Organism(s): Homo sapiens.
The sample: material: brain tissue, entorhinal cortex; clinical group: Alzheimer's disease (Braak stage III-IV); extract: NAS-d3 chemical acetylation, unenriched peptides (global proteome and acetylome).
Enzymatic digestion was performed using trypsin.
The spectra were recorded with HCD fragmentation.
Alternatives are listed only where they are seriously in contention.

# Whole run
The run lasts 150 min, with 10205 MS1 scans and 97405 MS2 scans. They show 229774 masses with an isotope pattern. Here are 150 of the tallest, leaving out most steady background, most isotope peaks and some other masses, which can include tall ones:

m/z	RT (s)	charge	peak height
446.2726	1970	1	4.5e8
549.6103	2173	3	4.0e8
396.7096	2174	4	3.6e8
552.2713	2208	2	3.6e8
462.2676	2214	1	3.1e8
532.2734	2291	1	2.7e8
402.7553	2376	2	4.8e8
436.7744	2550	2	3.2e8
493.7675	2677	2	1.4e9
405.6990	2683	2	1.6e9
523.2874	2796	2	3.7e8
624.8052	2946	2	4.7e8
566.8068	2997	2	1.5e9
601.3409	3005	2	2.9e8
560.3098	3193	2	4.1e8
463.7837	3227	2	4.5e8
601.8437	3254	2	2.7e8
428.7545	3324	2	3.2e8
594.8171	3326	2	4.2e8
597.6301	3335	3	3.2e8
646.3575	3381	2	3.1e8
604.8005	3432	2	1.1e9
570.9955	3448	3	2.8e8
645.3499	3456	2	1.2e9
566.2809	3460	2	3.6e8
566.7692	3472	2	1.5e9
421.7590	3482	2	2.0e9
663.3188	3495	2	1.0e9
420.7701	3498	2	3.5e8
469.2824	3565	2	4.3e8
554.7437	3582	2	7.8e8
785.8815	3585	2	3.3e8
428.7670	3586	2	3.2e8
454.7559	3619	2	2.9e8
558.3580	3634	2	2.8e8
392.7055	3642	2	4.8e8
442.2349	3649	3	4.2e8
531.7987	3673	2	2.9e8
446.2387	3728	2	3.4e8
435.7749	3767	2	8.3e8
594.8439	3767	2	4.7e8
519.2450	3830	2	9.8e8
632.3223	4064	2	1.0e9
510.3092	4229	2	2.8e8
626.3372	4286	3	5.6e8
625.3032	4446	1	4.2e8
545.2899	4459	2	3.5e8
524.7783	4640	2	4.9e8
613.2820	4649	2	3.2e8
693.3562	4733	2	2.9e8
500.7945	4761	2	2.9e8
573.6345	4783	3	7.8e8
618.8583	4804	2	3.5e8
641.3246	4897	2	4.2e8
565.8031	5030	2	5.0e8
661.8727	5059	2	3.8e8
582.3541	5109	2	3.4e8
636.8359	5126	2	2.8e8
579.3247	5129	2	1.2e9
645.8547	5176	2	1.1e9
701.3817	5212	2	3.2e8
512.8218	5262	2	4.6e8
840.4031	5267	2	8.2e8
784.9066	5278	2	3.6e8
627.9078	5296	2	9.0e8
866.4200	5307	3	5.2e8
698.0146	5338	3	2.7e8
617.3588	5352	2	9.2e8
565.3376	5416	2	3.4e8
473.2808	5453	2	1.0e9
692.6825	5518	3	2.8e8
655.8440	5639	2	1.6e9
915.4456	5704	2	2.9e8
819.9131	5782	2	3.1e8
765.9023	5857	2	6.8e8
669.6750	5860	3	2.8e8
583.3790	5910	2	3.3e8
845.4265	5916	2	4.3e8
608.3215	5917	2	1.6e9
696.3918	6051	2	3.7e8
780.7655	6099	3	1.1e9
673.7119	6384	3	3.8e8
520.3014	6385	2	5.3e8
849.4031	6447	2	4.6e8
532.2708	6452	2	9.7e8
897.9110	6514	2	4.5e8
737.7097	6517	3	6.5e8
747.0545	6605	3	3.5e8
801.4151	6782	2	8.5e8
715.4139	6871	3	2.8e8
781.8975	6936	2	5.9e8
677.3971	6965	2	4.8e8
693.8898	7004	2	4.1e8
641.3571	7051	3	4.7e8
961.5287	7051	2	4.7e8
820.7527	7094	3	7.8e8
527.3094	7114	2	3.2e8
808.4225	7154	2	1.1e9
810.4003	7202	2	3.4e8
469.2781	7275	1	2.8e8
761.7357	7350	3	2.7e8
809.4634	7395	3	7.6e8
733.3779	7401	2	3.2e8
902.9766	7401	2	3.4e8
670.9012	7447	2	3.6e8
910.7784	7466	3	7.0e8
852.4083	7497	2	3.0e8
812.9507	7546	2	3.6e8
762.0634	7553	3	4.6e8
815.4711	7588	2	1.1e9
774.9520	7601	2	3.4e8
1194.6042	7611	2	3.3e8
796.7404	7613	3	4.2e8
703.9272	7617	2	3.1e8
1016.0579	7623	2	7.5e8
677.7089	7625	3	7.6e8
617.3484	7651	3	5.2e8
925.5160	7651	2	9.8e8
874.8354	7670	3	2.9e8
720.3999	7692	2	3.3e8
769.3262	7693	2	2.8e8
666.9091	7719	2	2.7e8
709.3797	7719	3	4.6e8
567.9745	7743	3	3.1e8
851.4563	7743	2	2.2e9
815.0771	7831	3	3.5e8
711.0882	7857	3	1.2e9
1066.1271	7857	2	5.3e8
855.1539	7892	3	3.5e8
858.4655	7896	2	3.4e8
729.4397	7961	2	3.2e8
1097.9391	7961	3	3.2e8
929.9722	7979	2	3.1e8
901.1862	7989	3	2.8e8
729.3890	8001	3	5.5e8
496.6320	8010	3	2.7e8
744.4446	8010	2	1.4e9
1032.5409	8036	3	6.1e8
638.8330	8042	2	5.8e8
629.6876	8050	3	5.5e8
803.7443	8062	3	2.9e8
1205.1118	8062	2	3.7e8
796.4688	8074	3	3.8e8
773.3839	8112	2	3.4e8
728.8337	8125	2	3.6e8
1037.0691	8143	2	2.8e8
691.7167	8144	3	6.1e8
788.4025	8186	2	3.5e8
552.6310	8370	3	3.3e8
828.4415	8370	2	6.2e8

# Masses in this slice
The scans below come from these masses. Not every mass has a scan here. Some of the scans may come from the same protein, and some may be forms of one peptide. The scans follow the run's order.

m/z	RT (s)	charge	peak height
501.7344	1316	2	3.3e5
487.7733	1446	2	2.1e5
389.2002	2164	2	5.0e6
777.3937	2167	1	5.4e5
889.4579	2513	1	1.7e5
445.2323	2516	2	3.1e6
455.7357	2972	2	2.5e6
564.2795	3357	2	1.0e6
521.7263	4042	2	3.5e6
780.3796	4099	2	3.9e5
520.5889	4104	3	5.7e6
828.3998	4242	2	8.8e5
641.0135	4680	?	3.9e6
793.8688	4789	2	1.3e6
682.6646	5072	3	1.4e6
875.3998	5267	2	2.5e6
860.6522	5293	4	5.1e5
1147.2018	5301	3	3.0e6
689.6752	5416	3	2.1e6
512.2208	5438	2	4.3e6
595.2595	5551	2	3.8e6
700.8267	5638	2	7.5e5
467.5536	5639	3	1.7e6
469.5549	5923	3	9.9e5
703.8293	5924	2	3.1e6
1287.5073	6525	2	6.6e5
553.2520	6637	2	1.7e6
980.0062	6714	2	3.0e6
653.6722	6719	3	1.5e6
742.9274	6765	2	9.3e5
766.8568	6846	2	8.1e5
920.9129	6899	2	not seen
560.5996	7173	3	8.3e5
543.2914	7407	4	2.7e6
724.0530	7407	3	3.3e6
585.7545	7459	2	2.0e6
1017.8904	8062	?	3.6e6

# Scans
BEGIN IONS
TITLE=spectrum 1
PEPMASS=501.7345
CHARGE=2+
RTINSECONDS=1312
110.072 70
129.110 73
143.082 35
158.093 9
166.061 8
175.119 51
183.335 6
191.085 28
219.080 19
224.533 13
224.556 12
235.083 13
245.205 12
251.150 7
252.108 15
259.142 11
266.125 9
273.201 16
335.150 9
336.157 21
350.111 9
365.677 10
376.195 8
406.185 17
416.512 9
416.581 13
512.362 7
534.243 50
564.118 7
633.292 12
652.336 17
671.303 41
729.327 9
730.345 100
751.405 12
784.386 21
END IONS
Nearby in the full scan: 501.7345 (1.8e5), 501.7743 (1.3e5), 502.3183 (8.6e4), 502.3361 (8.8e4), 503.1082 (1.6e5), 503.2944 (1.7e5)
Peak identities: 175.12 y1 +R, 335.15 y2 +C(cam), 406.19 y3 +A, 534.24 y4 +Q, 671.30 y5 +H, 336.16 y5++, 784.39 y6 +L, 219.08 b2 +SM, 158.09 y1-NH3, 191.09 a2, 251.15 LH internal, 266.13 HQ internal, 110.07 Imm-H
Likeliest peptide: SMLHQAC(cam)R - almost certain, 99%

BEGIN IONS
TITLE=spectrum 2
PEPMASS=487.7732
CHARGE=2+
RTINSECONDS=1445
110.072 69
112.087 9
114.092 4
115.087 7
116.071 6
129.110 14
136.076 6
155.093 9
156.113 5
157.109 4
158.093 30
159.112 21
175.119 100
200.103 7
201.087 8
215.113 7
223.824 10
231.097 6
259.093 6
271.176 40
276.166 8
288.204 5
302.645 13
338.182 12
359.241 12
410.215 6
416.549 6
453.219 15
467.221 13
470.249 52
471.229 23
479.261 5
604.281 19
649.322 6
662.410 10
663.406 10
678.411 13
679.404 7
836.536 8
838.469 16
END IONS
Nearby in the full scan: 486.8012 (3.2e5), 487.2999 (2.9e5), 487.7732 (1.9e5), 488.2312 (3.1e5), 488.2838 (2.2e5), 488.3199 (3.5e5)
Peak identities: 175.12 y1 +R, 157.11 y1-H2O, 158.09 y1-NH3, 479.26 p-NH3++, 112.09 Imm-R-NH3
Likeliest peptide: RDSVLAASR - about even, 45%; else RSSALGDLR - less likely, 10%; else anything else - about even, 45%
More than one sequence is compatible with the scan.

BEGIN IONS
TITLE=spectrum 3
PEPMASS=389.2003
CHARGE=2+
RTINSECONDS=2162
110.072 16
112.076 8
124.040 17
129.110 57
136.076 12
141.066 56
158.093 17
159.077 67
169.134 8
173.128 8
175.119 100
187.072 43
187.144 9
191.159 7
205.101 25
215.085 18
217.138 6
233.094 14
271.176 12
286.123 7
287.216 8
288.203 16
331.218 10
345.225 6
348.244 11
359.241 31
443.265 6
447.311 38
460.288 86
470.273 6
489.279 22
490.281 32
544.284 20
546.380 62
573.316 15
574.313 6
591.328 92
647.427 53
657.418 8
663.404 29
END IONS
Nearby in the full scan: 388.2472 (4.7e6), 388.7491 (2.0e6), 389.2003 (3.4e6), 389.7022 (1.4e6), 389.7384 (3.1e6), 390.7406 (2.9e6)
Peak identities: 175.12 y1 +R, 288.20 y2 +L, 359.24 y3 +A, 460.29 y4 +T, 591.33 y5 +M, 187.07 b2 +GE, 158.09 y1-NH3, 271.18 y2-NH3, 443.27 y4-NH3, 573.32 y5-H2O, 159.08 a2, 205.10 MT-CO internal, 215.09 MT-H2O internal, 233.09 MT internal
Likeliest peptide: GEMTALR - highly likely, 90%

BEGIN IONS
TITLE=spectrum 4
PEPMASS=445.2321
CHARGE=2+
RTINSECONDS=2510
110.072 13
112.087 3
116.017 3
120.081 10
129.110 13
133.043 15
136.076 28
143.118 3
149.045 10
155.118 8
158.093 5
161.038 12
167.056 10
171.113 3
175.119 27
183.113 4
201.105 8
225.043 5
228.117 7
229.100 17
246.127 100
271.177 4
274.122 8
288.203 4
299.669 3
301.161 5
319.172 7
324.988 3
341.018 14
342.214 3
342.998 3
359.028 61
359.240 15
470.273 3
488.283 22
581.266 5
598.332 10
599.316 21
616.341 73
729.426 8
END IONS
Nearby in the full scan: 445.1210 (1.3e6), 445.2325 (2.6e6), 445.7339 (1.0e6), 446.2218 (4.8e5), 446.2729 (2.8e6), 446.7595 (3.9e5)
Peak identities: 175.12 y1 +R, 288.20 y2 +L, 359.24 y3 +A, 488.28 y4 +E, 616.34 y5 +Q, 729.43 y6 +I, 274.12 b2 +C(cam)I, 158.09 y1-NH3, 271.18 y2-NH3, 342.21 y3-NH3, 470.27 y4-H2O, 598.33 y5-H2O, 599.32 y5-NH3, 299.67 y5-H2O++, 133.04 a1, 246.13 a2, 112.09 Imm-R-NH3
Likeliest peptide: C(cam)IQEALR - almost certain, 99%

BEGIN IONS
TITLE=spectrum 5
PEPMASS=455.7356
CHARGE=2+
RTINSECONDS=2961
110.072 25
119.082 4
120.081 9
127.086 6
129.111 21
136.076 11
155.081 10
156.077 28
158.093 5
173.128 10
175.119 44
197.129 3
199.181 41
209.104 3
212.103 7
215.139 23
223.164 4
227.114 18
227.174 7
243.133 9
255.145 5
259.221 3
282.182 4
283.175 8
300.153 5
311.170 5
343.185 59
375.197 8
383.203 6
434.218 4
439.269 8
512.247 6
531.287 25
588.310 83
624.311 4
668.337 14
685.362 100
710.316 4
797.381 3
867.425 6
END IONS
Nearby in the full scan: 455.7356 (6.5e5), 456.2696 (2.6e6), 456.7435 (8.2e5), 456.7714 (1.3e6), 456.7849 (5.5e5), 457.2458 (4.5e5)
Peak identities: 156.08 y1 +H, 227.11 y2 +A, 383.20 y4 +GV, 512.25 y5 +E, 668.34 y7 +GV, 797.38 y8 +E, 243.13 b2 +LE, 300.15 b3 +G, 209.10 y2-H2O, 215.14 a2, 110.07 Imm-H
Likeliest peptide: LEGVEGVAH - almost certain, 99%

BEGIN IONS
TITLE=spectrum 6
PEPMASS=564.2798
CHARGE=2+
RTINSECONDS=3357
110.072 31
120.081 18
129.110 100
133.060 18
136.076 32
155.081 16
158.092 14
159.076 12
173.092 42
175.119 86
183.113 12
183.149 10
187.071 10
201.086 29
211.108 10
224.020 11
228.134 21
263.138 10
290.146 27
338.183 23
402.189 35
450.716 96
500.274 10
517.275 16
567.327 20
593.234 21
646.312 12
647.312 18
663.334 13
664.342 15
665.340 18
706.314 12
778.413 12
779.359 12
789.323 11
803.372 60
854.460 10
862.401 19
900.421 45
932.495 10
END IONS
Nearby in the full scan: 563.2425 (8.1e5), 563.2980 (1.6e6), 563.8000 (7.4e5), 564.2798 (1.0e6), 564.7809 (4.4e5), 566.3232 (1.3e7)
Peak identities: 175.12 y1 +R, 593.23 y4 +EEC(cam), 706.31 y5 +I, 803.37 y6 +P, 402.19 y6++, 900.42 y7 +P, 450.72 y7++, 228.13 b2 +LN, 158.09 y1-NH3, 211.11 b2-NH3
Likeliest peptide: LNPPIEEC(cam)R - almost certain, 99%

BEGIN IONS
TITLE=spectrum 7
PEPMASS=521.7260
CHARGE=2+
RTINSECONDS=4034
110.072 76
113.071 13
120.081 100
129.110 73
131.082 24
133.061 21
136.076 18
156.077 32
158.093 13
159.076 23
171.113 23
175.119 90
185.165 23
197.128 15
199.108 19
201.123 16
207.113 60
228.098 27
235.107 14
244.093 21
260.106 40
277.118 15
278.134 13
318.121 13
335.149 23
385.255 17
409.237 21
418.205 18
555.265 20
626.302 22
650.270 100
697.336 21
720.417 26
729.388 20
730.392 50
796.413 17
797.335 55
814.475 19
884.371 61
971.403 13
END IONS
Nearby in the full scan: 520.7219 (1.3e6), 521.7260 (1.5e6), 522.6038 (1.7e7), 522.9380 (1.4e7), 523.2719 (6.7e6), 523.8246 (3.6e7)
Peak identities: 175.12 y1 +R, 335.15 y2 +C(cam), 650.27 y4 +EW, 797.34 y5 +F, 884.37 y6 +S, 971.40 y7 +S, 159.08 b2 +AS, 158.09 y1-NH3, 318.12 y2-NH3, 228.10 b3-H2O, 131.08 a2, 207.11 SF-CO internal, 235.11 SF internal, 277.12 FE internal, 120.08 Imm-F
Likeliest peptide: ASSFEWC(cam)R - almost certain, 99%

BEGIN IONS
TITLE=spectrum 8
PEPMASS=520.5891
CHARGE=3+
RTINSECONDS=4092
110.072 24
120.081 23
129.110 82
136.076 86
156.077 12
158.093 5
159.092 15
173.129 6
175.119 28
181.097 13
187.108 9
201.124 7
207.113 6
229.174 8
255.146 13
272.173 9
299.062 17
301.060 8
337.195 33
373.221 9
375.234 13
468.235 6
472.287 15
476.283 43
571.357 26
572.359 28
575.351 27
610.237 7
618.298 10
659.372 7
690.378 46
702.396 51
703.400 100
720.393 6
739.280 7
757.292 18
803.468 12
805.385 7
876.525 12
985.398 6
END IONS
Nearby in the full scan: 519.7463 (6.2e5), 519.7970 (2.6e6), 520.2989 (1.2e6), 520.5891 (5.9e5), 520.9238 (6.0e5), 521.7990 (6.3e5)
Peak identities: 175.12 y1 +R, 375.23 y3 +SL, 476.28 y4 +T, 575.35 y5 +V, 690.38 y6 +D, 803.47 y7 +I, 757.29 b7, 985.40 b9 +ID, 158.09 y1-NH3, 610.24 b6-H2O, 739.28 b7-H2O, 110.07 Imm-H
Likeliest peptide: MGHSNTEIDVTSLR - highly likely, 90%

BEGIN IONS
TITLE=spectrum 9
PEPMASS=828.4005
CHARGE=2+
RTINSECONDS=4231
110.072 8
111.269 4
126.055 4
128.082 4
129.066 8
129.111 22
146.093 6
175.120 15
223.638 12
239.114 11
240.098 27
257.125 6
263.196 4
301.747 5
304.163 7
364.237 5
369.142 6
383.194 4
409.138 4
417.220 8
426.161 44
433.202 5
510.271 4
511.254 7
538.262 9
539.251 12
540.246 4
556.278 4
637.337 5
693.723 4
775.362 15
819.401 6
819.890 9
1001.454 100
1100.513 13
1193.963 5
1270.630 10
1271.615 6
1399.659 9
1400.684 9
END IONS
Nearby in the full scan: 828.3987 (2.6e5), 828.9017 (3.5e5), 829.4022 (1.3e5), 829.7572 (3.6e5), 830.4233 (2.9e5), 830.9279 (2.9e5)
Peak identities: 175.12 y1 +R, 304.16 y2 +E, 433.20 y3 +E, 775.36 y7, 1001.45 y9 +PE, 1100.51 y10 +V, 1270.63 y12 +GL, 1399.66 y13 +E, 257.13 b2 +QQ, 556.28 b5 +EGL, 239.11 b2-H2O, 240.10 b2-NH3, 369.14 b3-NH3, 426.16 b4-NH3, 538.26 b5-H2O, 539.25 b5-NH3, 637.34 b6-H2O, 819.40 p-H2O++, 819.89 p-NH3++, 383.19 VPEG internal
Likeliest peptide: QQEGLVPEGGVEEER - almost certain, 99%

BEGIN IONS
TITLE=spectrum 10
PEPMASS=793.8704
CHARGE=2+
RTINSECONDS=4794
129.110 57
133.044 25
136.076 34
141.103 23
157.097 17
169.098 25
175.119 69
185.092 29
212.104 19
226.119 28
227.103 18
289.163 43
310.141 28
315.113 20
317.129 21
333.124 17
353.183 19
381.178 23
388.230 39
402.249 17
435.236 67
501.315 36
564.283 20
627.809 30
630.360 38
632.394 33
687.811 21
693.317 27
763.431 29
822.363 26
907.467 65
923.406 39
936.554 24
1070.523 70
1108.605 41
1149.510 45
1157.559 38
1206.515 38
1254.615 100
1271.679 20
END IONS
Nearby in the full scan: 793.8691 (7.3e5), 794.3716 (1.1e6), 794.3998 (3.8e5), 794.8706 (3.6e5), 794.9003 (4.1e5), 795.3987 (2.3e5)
Peak identities: 175.12 y1 +R, 289.16 y2 +N, 388.23 y3 +V, 501.32 y4 +I, 630.36 y5 +E, 907.47 y7 +NY, 1070.52 y8 +Y, 1157.56 y9 +S, 1254.62 y10 +P, 627.81 y10++, 333.12 b3 +MSN, 315.11 b3-H2O, 157.10 PS-CO internal, 185.09 PS internal, 212.10 NP internal, 136.08 Imm-Y
Likeliest peptide: MSNPSYNYEIVNR - almost certain, 99%

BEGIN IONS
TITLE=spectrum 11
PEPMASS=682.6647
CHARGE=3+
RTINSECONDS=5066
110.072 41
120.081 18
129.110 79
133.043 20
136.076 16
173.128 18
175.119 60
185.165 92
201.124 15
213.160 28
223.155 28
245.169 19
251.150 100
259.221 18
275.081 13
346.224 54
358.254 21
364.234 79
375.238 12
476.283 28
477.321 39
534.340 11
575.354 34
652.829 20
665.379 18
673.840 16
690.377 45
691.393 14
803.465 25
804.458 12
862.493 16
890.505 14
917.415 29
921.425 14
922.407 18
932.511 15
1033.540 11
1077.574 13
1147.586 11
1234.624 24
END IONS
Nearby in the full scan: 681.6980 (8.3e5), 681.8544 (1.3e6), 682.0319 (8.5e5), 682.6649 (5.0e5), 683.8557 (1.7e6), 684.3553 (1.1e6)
Compared with scan 8, the neutral mass is about 486.23 Da heavier. Shared peaks include scan 8's y1, y3, y4, y5, y6 and y7.
Peak identities: 175.12 y1 +R, 375.24 y3 +SL, 476.28 y4 +T, 575.35 y5 +V, 690.38 y6 +D, 803.47 y7 +I, 932.51 y8 +E, 1033.54 y9 +T, 1147.59 y10 +N, 1234.62 y11 +S, 917.42 y16++, 213.16 b2 +IV, 185.17 a2, 110.07 Imm-H, 133.04 Imm-C(cam)
Likeliest peptide: IVC(cam)NMGHSNTEIDVTSLR - almost certain, 99%

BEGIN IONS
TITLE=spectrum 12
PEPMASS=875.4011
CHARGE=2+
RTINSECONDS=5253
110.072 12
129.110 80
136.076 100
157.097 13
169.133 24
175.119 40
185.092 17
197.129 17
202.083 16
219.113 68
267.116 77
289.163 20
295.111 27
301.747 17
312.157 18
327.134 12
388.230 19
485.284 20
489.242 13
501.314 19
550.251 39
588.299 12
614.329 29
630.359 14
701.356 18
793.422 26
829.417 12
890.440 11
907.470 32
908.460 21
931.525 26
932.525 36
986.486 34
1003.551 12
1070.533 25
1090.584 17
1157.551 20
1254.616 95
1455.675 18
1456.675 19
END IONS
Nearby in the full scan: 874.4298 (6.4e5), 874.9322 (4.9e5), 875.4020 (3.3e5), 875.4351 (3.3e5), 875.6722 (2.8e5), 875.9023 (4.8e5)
Compared with scan 10, this peptide measures about 163.06 Da heavier. The peaks in common include that scan's y2, y3, y4, y5, y7, y8, y9 and y10.
Peak identities: 175.12 y1 +R, 289.16 y2 +N, 388.23 y3 +V, 501.31 y4 +I, 630.36 y5 +E, 793.42 y6 +Y, 907.47 y7 +N, 1070.53 y8 +Y, 1157.55 y9 +S, 1254.62 y10 +P, 1455.68 y12 +SN, 295.11 b2 +YM, 890.44 y7-NH3, 267.12 a2, 157.10 PS-CO internal, 185.09 PS internal, 202.08 SN internal, 136.08 Imm-Y, 1456.68 y12 isotope
Likeliest peptide: YMSNPSYNYEIVNR - almost certain, 99%

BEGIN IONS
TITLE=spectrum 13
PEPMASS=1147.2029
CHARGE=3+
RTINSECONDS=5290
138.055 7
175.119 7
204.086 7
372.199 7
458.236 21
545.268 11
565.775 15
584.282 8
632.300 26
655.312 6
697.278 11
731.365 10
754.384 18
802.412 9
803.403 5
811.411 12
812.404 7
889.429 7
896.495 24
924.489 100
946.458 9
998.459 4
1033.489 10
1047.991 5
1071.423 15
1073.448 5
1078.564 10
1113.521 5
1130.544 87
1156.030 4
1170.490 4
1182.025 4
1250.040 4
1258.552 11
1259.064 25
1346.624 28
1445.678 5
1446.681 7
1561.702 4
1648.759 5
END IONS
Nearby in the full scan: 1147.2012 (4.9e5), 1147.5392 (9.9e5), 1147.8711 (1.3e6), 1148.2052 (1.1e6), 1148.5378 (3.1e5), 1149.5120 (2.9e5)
Peak identities: 175.12 y1 +R, 458.24 y4 +PGE, 545.27 y5 +S, 632.30 y6 +S, 731.37 y7 +V, 802.41 y8 +A, 889.43 y9 +S, 946.46 y10 +G, 1033.49 y11 +S, 1130.54 y12 +P, 565.78 y12++, 1346.62 y14 +SE, 1445.68 y15 +V, 1258.55 y27++, 372.20 b4, 584.28 b6 +PD, 655.31 b7 +A, 754.38 b8 +V, 811.41 b9 +G, 924.49 b10 +L, 1078.56 b12 +PG, 1113.52 y12-NH3, 1250.04 y27-NH3++, 896.50 a10, 1259.06 y27++ isotope, 1446.68 y15 isotope
Likeliest peptide: SAGRPDAVGLPGPGGSEDTASDVSEPSGSAVSSPGER - almost certain, 99%

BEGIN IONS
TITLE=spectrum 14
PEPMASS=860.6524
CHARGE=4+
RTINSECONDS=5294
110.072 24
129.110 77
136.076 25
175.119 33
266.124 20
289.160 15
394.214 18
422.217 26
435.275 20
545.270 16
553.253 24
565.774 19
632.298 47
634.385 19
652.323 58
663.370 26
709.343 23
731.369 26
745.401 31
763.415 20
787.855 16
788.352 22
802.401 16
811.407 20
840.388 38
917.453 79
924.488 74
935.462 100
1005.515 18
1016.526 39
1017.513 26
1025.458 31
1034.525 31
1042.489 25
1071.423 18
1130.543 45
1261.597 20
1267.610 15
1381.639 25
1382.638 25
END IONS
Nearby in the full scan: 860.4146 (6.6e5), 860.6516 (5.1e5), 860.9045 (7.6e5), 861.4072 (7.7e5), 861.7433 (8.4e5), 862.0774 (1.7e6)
Same neutral mass as scan 13, in a different charge state and at about the same time. The peaks in common include that scan's b10, y1, y5, y6, y7, y8, y12 and y12++.
Peak identities: 175.12 y1 +R, 545.27 y5, 632.30 y6 +S, 731.37 y7 +V, 802.40 y8 +A, 1130.54 y12, 565.77 y12++, 811.41 b9, 924.49 b10 +L
Likeliest peptide: SAGRPDAVGLPGPGGSEDTASDVSEPSGSAVSSPGER - about even, 60%; else anything else - about even, 40%

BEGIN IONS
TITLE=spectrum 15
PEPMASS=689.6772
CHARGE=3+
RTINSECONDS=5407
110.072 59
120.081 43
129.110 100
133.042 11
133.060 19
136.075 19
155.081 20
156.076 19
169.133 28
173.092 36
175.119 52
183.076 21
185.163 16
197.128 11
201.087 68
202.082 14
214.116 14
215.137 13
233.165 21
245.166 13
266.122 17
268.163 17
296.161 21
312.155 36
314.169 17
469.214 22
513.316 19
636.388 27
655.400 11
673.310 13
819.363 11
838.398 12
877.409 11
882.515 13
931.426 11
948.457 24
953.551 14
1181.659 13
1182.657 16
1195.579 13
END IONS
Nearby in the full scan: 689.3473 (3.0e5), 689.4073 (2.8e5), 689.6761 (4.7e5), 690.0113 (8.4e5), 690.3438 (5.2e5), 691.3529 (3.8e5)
Peak identities: 133.06 y1 +N, 469.21 y4 +HQA, 948.46 y8, 877.41 y15++, 201.09 b2 +EA, 314.17 b3 +I, 931.43 y8-NH3, 819.36 y14-NH3++, 183.08 b2-H2O, 296.16 b3-H2O, 173.09 a2, 110.07 Imm-H, 120.08 Imm-F, 133.04 Imm-C(cam)
Likeliest peptide: EAIVNSC(cam)VFVHQTLHQAN - highly likely, 85%; else anything else - less likely, 15%

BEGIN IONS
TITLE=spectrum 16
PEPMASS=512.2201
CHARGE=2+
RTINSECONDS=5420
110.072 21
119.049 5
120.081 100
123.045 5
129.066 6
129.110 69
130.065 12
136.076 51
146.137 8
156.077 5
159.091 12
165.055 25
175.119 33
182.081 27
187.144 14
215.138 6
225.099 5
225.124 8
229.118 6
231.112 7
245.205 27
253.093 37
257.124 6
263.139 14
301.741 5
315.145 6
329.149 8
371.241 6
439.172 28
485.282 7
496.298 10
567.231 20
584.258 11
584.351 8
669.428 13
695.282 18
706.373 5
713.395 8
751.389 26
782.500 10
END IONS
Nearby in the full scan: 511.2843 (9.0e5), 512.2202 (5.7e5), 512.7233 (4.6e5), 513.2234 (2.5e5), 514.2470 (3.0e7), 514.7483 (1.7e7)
Peak identities: 182.08 y1 +Y, 329.15 y2 +F, 253.09 b2 +DH, 439.17 b3 +W, 567.23 b4 +Q, 695.28 b5 +Q, 225.10 a2, 257.12 QQ internal, 315.15 WQ internal, 110.07 Imm-H, 120.08 Imm-F, 136.08 Imm-Y, 159.09 Imm-W
Likeliest peptide: DHWQQFY - highly likely, 95%

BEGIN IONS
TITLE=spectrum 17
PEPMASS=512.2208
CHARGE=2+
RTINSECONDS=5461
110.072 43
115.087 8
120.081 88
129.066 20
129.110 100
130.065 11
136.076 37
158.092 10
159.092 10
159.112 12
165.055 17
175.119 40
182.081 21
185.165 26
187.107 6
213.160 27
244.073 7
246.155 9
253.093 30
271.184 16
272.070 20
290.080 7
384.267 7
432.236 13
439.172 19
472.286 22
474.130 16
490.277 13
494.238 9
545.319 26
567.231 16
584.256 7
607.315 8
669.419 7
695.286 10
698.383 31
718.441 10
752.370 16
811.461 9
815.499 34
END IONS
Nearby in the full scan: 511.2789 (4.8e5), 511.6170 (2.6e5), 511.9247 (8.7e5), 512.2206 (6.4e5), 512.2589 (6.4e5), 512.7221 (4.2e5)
The same precursor as scan 16. Shared peaks include scan 16's b2, b3, b4, b5 and y1.
Peak identities: 182.08 y1 +Y, 253.09 b2 +DH, 439.17 b3 +W, 567.23 b4 +Q, 695.29 b5 +Q, 110.07 Imm-H, 120.08 Imm-F, 136.08 Imm-Y, 159.09 Imm-W
Likeliest peptide: DHWQQFY - more likely than not, 70%; else anything else - less likely, 30%

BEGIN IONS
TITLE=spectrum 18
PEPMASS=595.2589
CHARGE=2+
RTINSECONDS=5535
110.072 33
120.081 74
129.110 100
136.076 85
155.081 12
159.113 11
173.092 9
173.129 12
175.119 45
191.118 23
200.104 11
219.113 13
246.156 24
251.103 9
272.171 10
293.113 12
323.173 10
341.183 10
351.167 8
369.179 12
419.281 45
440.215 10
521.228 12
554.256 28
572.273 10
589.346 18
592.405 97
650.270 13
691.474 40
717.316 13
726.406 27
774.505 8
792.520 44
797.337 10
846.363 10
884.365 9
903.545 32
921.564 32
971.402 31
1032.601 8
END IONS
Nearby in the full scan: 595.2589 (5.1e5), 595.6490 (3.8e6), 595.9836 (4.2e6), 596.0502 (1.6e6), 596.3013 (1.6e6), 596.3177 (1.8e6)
Against scan 7, the neutral mass is about 147.07 Da heavier. The peaks in common include scan 7's y1, y4, y5, y6 and y7.
Peak identities: 175.12 y1 +R, 521.23 y3 +WC(cam), 650.27 y4 +E, 797.34 y5 +F, 884.37 y6 +S, 971.40 y7 +S, 219.11 b2 +FA, 191.12 a2, 120.08 Imm-F
Likeliest peptide: FASSFEWC(cam)R - almost certain, 99%

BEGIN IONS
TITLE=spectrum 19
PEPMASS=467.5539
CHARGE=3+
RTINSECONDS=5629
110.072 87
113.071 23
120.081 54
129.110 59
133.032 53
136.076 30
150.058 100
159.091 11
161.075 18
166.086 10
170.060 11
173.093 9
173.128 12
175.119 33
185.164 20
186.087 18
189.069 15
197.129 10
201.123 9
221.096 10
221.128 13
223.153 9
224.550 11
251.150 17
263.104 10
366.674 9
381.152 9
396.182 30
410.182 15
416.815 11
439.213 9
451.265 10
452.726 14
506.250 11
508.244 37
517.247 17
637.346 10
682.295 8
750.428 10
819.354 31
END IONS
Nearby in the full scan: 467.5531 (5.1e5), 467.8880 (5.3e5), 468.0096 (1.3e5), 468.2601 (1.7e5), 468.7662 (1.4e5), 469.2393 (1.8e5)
Peak identities: 150.06 y1 +M, 221.10 y2 +A, 189.07 b2 +GM, 439.21 b4 +LH, 682.30 b6 +QD, 819.35 b7 +H, 410.18 b7++, 517.25 b9++ +IT, 508.24 b9-H2O++, 161.08 a2, 223.15 LH-CO internal, 251.15 LH internal, 381.15 HQD internal, 110.07 Imm-H, 120.08 Imm-F
Likeliest peptide: GMLHQDHITFAM - almost certain, 99%

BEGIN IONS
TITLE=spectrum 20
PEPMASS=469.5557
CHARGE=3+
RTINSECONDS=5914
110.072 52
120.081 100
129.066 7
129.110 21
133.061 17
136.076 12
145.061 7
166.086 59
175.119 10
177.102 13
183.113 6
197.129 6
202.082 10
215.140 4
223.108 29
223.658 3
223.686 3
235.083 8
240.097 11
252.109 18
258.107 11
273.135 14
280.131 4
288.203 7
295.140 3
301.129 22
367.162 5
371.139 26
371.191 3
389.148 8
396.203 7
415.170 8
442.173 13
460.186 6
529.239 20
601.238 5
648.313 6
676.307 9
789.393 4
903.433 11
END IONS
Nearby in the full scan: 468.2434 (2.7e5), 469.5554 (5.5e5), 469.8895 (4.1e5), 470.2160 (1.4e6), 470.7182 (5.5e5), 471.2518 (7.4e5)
Peak identities: 133.06 y1 +N, 367.16 y3 +YA, 301.13 b2 +HY, 529.24 b4 +LD, 676.31 b5 +F, 789.39 b6 +I, 903.43 b7 +N, 601.24 y5-NH3, 396.20 b3-H2O, 273.14 a2, 648.31 a5, 252.11 NH internal, 415.17 NHY internal, 110.07 Imm-H, 120.08 Imm-F, 136.08 Imm-Y
Likeliest peptide: HYLDFINHYAN - almost certain, 99%

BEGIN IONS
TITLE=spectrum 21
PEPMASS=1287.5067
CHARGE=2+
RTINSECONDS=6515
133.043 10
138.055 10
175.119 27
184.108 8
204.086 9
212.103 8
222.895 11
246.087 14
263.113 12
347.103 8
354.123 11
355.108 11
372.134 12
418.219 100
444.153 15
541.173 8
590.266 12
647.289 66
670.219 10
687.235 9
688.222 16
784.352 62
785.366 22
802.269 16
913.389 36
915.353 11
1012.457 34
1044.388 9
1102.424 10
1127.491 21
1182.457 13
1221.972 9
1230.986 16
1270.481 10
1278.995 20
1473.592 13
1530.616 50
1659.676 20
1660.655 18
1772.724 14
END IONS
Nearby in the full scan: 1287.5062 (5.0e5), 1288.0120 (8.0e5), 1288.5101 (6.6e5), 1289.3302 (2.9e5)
Peak identities: 175.12 y1 +R, 418.22 y3 +GW, 590.27 y5 +GD, 647.29 y6 +G, 784.35 y7 +H, 913.39 y8 +E, 1012.46 y9 +V, 1127.49 y10 +D, 1473.59 y12 +WC(cam), 1530.62 y13 +G, 1659.68 y14 +E, 1772.72 y15 +L, 212.10 b2 +NP, 372.13 b3 +C(cam), 687.24 b6 +GEE, 802.27 b7 +D, 915.35 b8 +L, 1044.39 b9 +E, 1221.97 y21-NH3++, 354.12 b3-H2O, 355.11 b3-NH3, 541.17 b5-NH3, 670.22 b6-NH3, 1270.48 b11-NH3, 184.11 a2, 1279.00 p-NH3++, 347.10 C(cam)GE internal, 444.15 PC(cam)GE internal, 688.22 PC(cam)GEED internal, 133.04 Imm-C(cam)
Likeliest peptide: NPC(cam)GEEDLEGWC(cam)DVEHGGDGWR - almost certain, 99%

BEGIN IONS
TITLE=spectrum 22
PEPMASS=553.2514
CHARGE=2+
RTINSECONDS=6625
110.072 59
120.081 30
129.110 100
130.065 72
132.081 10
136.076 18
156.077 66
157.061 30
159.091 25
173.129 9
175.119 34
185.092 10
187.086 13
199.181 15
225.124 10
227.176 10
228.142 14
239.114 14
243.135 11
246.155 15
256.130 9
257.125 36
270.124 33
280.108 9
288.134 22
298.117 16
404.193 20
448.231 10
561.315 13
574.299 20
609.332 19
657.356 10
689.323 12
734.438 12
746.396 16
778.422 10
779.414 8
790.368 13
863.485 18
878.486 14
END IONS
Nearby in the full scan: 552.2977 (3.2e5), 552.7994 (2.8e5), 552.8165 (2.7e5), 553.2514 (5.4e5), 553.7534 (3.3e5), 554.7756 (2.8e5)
Peak identities: 156.08 y1 +H, 257.13 y2 +T, 404.19 y3 +F, 574.30 y5 +GL, 689.32 y6 +D, 790.37 y7 +T, 239.11 y2-H2O, 298.12 b2-H2O, 288.13 a2, 110.07 Imm-H, 120.08 Imm-F, 159.09 Imm-W
Likeliest peptide: EWTDGLFTH - almost certain, 99%

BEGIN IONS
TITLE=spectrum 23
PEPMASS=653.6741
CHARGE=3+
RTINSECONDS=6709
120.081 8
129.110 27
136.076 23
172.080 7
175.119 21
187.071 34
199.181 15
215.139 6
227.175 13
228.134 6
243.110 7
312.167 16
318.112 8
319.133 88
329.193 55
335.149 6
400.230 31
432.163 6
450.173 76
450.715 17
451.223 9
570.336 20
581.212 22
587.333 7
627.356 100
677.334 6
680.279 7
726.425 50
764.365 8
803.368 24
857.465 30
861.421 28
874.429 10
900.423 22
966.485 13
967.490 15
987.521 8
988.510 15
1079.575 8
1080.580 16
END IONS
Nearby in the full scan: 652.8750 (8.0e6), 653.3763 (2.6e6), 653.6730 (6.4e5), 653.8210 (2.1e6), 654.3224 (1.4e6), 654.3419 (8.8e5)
Against scan 6, the neutral mass is about 831.46 Da heavier. The peaks in common include that scan's y1, y6, y7 and y7++.
Peak identities: 175.12 y1 +R, 335.15 y2 +C(cam), 803.37 y6, 900.42 y7 +P, 450.72 y7++, 215.14 b2 +IT, 136.08 Imm-Y
Likeliest peptide: ITNQVIYLNPPIEEC(cam)R - highly likely, 90%

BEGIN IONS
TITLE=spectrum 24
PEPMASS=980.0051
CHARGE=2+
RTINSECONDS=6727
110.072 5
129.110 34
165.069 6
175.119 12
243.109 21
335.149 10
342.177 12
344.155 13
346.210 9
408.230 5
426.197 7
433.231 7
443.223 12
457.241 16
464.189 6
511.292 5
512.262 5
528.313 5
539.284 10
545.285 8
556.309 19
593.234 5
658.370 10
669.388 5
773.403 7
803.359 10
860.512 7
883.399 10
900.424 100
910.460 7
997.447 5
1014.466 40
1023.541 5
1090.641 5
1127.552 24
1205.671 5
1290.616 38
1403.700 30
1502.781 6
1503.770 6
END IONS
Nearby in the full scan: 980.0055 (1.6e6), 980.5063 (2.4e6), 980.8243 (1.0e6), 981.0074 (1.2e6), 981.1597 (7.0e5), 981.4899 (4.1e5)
Same neutral mass as scan 23, in a different charge state and at about the same time. Recurring here: that scan's y1, y2 and y7.
Peak identities: 175.12 y1 +R, 335.15 y2 +C(cam), 464.19 y3 +E, 593.23 y4 +E, 900.42 y7 +PPI, 1014.47 y8 +N, 1127.55 y9 +L, 1290.62 y10 +Y, 1403.70 y11 +I, 457.24 b4, 556.31 b5 +V, 669.39 b6 +I, 883.40 y7-NH3, 997.45 y8-NH3, 539.28 b5-NH3, 528.31 a5, 243.11 NQ internal, 342.18 NQV internal, 344.16 TNQ internal, 443.22 TNQV internal
Likeliest peptide: ITNQVIYLNPPIEEC(cam)R - almost certain, 99%

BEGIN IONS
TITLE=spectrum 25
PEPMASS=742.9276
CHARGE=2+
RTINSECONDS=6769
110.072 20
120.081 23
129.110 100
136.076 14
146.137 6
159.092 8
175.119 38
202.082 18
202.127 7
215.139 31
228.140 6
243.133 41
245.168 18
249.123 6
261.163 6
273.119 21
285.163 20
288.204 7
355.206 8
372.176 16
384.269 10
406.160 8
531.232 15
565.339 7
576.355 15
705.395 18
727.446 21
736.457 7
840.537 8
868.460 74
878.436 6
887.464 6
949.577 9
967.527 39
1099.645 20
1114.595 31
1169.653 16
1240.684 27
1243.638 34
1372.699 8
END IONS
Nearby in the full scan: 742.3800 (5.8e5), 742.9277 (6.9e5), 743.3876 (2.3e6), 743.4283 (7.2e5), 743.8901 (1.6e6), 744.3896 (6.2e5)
Peak identities: 175.12 y1 +R, 288.20 y2 +L, 727.45 y6, 840.54 y7 +L, 1099.65 y10 +STA, 202.08 b2 +SN, 273.12 b3 +A
Likeliest peptide: SNAISTALPLTQLR - almost certain, 99%

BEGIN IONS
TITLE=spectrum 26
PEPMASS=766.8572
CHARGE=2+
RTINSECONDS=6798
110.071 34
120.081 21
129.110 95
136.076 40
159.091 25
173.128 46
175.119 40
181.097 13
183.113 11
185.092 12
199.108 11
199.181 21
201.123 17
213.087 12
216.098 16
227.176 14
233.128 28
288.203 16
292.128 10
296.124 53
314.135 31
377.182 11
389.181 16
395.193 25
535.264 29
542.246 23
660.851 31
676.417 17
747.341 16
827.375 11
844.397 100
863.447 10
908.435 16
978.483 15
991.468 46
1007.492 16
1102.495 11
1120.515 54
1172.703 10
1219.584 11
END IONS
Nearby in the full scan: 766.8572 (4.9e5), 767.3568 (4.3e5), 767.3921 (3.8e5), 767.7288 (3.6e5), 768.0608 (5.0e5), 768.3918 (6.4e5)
Peak identities: 175.12 y1 +R, 535.26 y4 +LC(cam)S, 747.34 y6 +PD, 844.40 y7 +P, 991.47 y8 +F, 1120.52 y9 +E, 1219.58 y10 +V, 213.09 b2 +DP, 314.14 b3 +T, 542.25 b5 +VE, 827.38 y7-NH3, 1102.50 y9-H2O, 296.12 b3-H2O, 395.19 b4-H2O, 185.09 a2, 173.13 TV-CO internal, 181.10 PT-H2O internal, 183.11 TV-H2O internal, 199.11 PT internal, 201.12 TV internal, 120.08 Imm-F
Likeliest peptide: DPTVEFPPDLC(cam)SR - almost certain, 99%

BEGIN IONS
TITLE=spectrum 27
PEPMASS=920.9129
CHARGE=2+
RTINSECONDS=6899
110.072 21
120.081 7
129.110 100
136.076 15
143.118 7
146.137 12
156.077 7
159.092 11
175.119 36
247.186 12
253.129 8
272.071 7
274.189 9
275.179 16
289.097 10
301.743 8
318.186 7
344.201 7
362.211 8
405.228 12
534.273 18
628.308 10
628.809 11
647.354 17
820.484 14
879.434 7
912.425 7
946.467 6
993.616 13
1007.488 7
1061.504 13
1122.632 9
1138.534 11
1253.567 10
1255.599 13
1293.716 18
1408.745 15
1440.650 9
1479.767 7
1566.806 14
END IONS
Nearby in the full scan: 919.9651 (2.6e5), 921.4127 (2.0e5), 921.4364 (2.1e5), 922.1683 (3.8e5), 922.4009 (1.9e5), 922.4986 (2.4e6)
Peak identities: 175.12 y1 +R, 879.43 y7, 1007.49 y8 +Q, 1138.53 y9 +M, 1253.57 y10 +D, 289.10 b2 +QC(cam), 272.07 b2-NH3, 136.08 Imm-Y, 159.09 Imm-W
Likeliest peptide: QC(cam)LWDMQAENIYNR - highly likely, 90%

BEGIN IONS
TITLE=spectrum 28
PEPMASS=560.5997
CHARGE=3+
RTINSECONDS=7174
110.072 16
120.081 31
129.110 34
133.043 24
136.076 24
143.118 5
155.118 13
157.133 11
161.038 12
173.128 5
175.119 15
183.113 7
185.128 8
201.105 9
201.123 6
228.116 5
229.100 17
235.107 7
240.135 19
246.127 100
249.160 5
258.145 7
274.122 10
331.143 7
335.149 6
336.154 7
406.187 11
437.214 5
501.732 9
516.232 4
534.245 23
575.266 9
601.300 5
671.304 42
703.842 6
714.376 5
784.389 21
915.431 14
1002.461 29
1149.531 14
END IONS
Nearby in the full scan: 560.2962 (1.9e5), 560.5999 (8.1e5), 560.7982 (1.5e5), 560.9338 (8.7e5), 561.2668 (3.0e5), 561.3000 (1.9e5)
Against scan 1, the neutral mass is about 677.32 Da heavier. Recurring here: scan 1's y1, y2, y3, y4, y5, y5++ and y6.
Peak identities: 175.12 y1 +R, 335.15 y2 +C(cam), 406.19 y3 +A, 534.25 y4 +Q, 671.30 y5 +H, 336.15 y5++, 784.39 y6 +L, 915.43 y7 +M, 1002.46 y8 +S, 501.73 y8++, 1149.53 y9 +F, 575.27 y9++, 703.84 y12++ +GSL, 274.12 b2 +C(cam)L, 331.14 b3 +G, 516.23 y4-H2O, 133.04 a1, 246.13 a2, 173.13 SL-CO internal, 183.11 SL-H2O internal, 201.12 SL internal, 235.11 FS internal, 240.14 LGS-H2O internal, 258.15 LGS internal, 110.07 Imm-H, 120.08 Imm-F
Likeliest peptide: C(cam)LGSLFSMLHQAC(cam)R - almost certain, 99%

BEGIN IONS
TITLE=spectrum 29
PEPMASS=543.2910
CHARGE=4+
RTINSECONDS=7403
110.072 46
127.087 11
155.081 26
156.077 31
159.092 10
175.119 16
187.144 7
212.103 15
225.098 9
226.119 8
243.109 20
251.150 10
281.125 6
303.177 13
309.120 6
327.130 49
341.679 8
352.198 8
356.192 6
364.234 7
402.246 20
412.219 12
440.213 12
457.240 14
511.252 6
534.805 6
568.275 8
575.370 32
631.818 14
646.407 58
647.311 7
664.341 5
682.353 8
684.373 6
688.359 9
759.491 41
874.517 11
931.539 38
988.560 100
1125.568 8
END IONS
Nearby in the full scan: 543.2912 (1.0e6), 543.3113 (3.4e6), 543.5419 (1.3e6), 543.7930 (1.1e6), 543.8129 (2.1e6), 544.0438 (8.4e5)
Peak identities: 156.08 y1 +H, 243.11 y2 +S, 356.19 y3 +L, 457.24 y4 +T, 682.35 y6 +PQ, 341.68 y6++, 352.20 b3 +TLH, 1125.57 b10, 631.82 b11++ +H, 688.36 b12++ +L, 225.10 y2-H2O, 568.28 y5-NH3, 664.34 y6-H2O, 187.14 a2, 364.23 LHL internal, 110.07 Imm-H, 159.09 Imm-W
Likeliest peptide: TLHTTASNWLHLIPQTLSH - almost certain, 99%

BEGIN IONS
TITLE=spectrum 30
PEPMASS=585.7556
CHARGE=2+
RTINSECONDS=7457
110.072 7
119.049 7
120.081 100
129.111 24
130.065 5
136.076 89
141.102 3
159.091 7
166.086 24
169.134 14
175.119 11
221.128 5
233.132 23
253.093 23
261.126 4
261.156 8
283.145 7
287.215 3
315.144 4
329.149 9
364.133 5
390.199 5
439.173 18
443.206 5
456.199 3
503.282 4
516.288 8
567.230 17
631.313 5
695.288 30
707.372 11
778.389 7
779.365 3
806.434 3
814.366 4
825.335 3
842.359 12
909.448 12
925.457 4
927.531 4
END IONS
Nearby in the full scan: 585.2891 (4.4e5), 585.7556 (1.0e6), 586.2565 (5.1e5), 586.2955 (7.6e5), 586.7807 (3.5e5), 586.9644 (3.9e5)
Against scan 16, the neutral mass is about 147.07 Da heavier. The peaks in common include scan 16's b2, b3, b4 and b5. Shifted by that mass: that scan's y1 to 329.15 (y2 here).
Peak identities: 166.09 y1 +F, 329.15 y2 +Y, 253.09 b2 +DH, 439.17 b3 +W, 567.23 b4 +Q, 695.29 b5 +Q, 842.36 b6 +F, 825.34 b6-NH3, 814.37 a6, 315.14 WQ internal, 443.21 WQQ internal, 110.07 Imm-H, 120.08 Imm-F, 136.08 Imm-Y, 159.09 Imm-W
Likeliest peptide: DHWQQFYF - almost certain, 99%

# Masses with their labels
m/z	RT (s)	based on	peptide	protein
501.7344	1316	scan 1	SMLHQAC(cam)R	DYNC1H1
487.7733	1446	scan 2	RDSVLAASR (only a guess)	ITPR1, if the peptide is right
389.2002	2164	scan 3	GEMTALR	DYNC1H1
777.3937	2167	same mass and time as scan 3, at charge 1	GEMTALR	DYNC1H1
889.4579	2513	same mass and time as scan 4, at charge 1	C(cam)IQEALR	DYNC1H1
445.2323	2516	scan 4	C(cam)IQEALR	DYNC1H1
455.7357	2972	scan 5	LEGVEGVAH	DYNC1H1
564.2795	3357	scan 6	LNPPIEEC(cam)R	DYNC1H1
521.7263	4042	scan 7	ASSFEWC(cam)R	FBXO2
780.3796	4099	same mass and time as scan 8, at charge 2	MGHSNTEIDVTSLR	AHCYL1
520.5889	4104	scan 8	MGHSNTEIDVTSLR	AHCYL1
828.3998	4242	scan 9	QQEGLVPEGGVEEER	FBXO2
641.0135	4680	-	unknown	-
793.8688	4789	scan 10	MSNPSYNYEIVNR	DYNC1H1
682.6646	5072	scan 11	IVC(cam)NMGHSNTEIDVTSLR	AHCYL1
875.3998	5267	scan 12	YMSNPSYNYEIVNR	DYNC1H1
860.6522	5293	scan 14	SAGRPDAVGLPGPGGSEDTASDVSEPSGSAVSSPGER (uncertain)	CRMP1, if the peptide is right
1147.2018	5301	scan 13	SAGRPDAVGLPGPGGSEDTASDVSEPSGSAVSSPGER	CRMP1
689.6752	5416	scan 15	EAIVNSC(cam)VFVHQTLHQAN	DYNC1H1
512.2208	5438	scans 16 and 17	DHWQQFY	FBXO2
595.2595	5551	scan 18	FASSFEWC(cam)R	FBXO2
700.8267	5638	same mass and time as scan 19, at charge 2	GMLHQDHITFAM	DYNC1H1
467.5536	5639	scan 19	GMLHQDHITFAM	DYNC1H1
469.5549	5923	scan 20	HYLDFINHYAN	DYNC1H1
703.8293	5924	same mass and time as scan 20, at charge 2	HYLDFINHYAN	DYNC1H1
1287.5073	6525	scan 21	NPC(cam)GEEDLEGWC(cam)DVEHGGDGWR	FBXO2
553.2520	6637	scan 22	EWTDGLFTH	DYNC1H1
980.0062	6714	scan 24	ITNQVIYLNPPIEEC(cam)R	DYNC1H1
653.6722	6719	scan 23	ITNQVIYLNPPIEEC(cam)R	DYNC1H1
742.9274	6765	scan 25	SNAISTALPLTQLR	DYNC1H1
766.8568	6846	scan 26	DPTVEFPPDLC(cam)SR	DYNC1H1
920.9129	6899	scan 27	QC(cam)LWDMQAENIYNR	DYNC1H1
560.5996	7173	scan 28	C(cam)LGSLFSMLHQAC(cam)R	DYNC1H1
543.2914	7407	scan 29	TLHTTASNWLHLIPQTLSH	DYNC1H1
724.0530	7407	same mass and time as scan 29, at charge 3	TLHTTASNWLHLIPQTLSH	DYNC1H1
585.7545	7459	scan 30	DHWQQFYF	FBXO2
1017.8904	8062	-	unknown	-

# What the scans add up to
- Scans 1, 3, 4, 5, 6, 10, 12, 15, 19, 20, 22, 23, 24, 25, 26, 27, 28 and 29: 17 peptides of Cytoplasmic dynein 1 heavy chain 1 (DYNC1H1, Q14204). These scans cover residues 964-979, 1058-1071, 1977-1983, 2173-2179, 2244-2252, 2274-2282, 2454-2467, 3141-3158, 3175-3185, 3371-3384, 3683-3695, 3874-3885, 4379-4397 and 4578-4591 of its 4646 residues.
- Scans 7, 9, 16, 18, 21 and 30: 6 peptides of F-box only protein 2 (FBXO2, Q9UK22). These scans cover residues 93-115, 126-147 and 169-177 of its 296 residues. Scan 17 may belong here too.
- Scans 8 and 11: 2 peptides of S-adenosylhomocysteine hydrolase-like protein 1 (AHCYL1, O43865). These scans cover residues 393-410 of its 530 residues.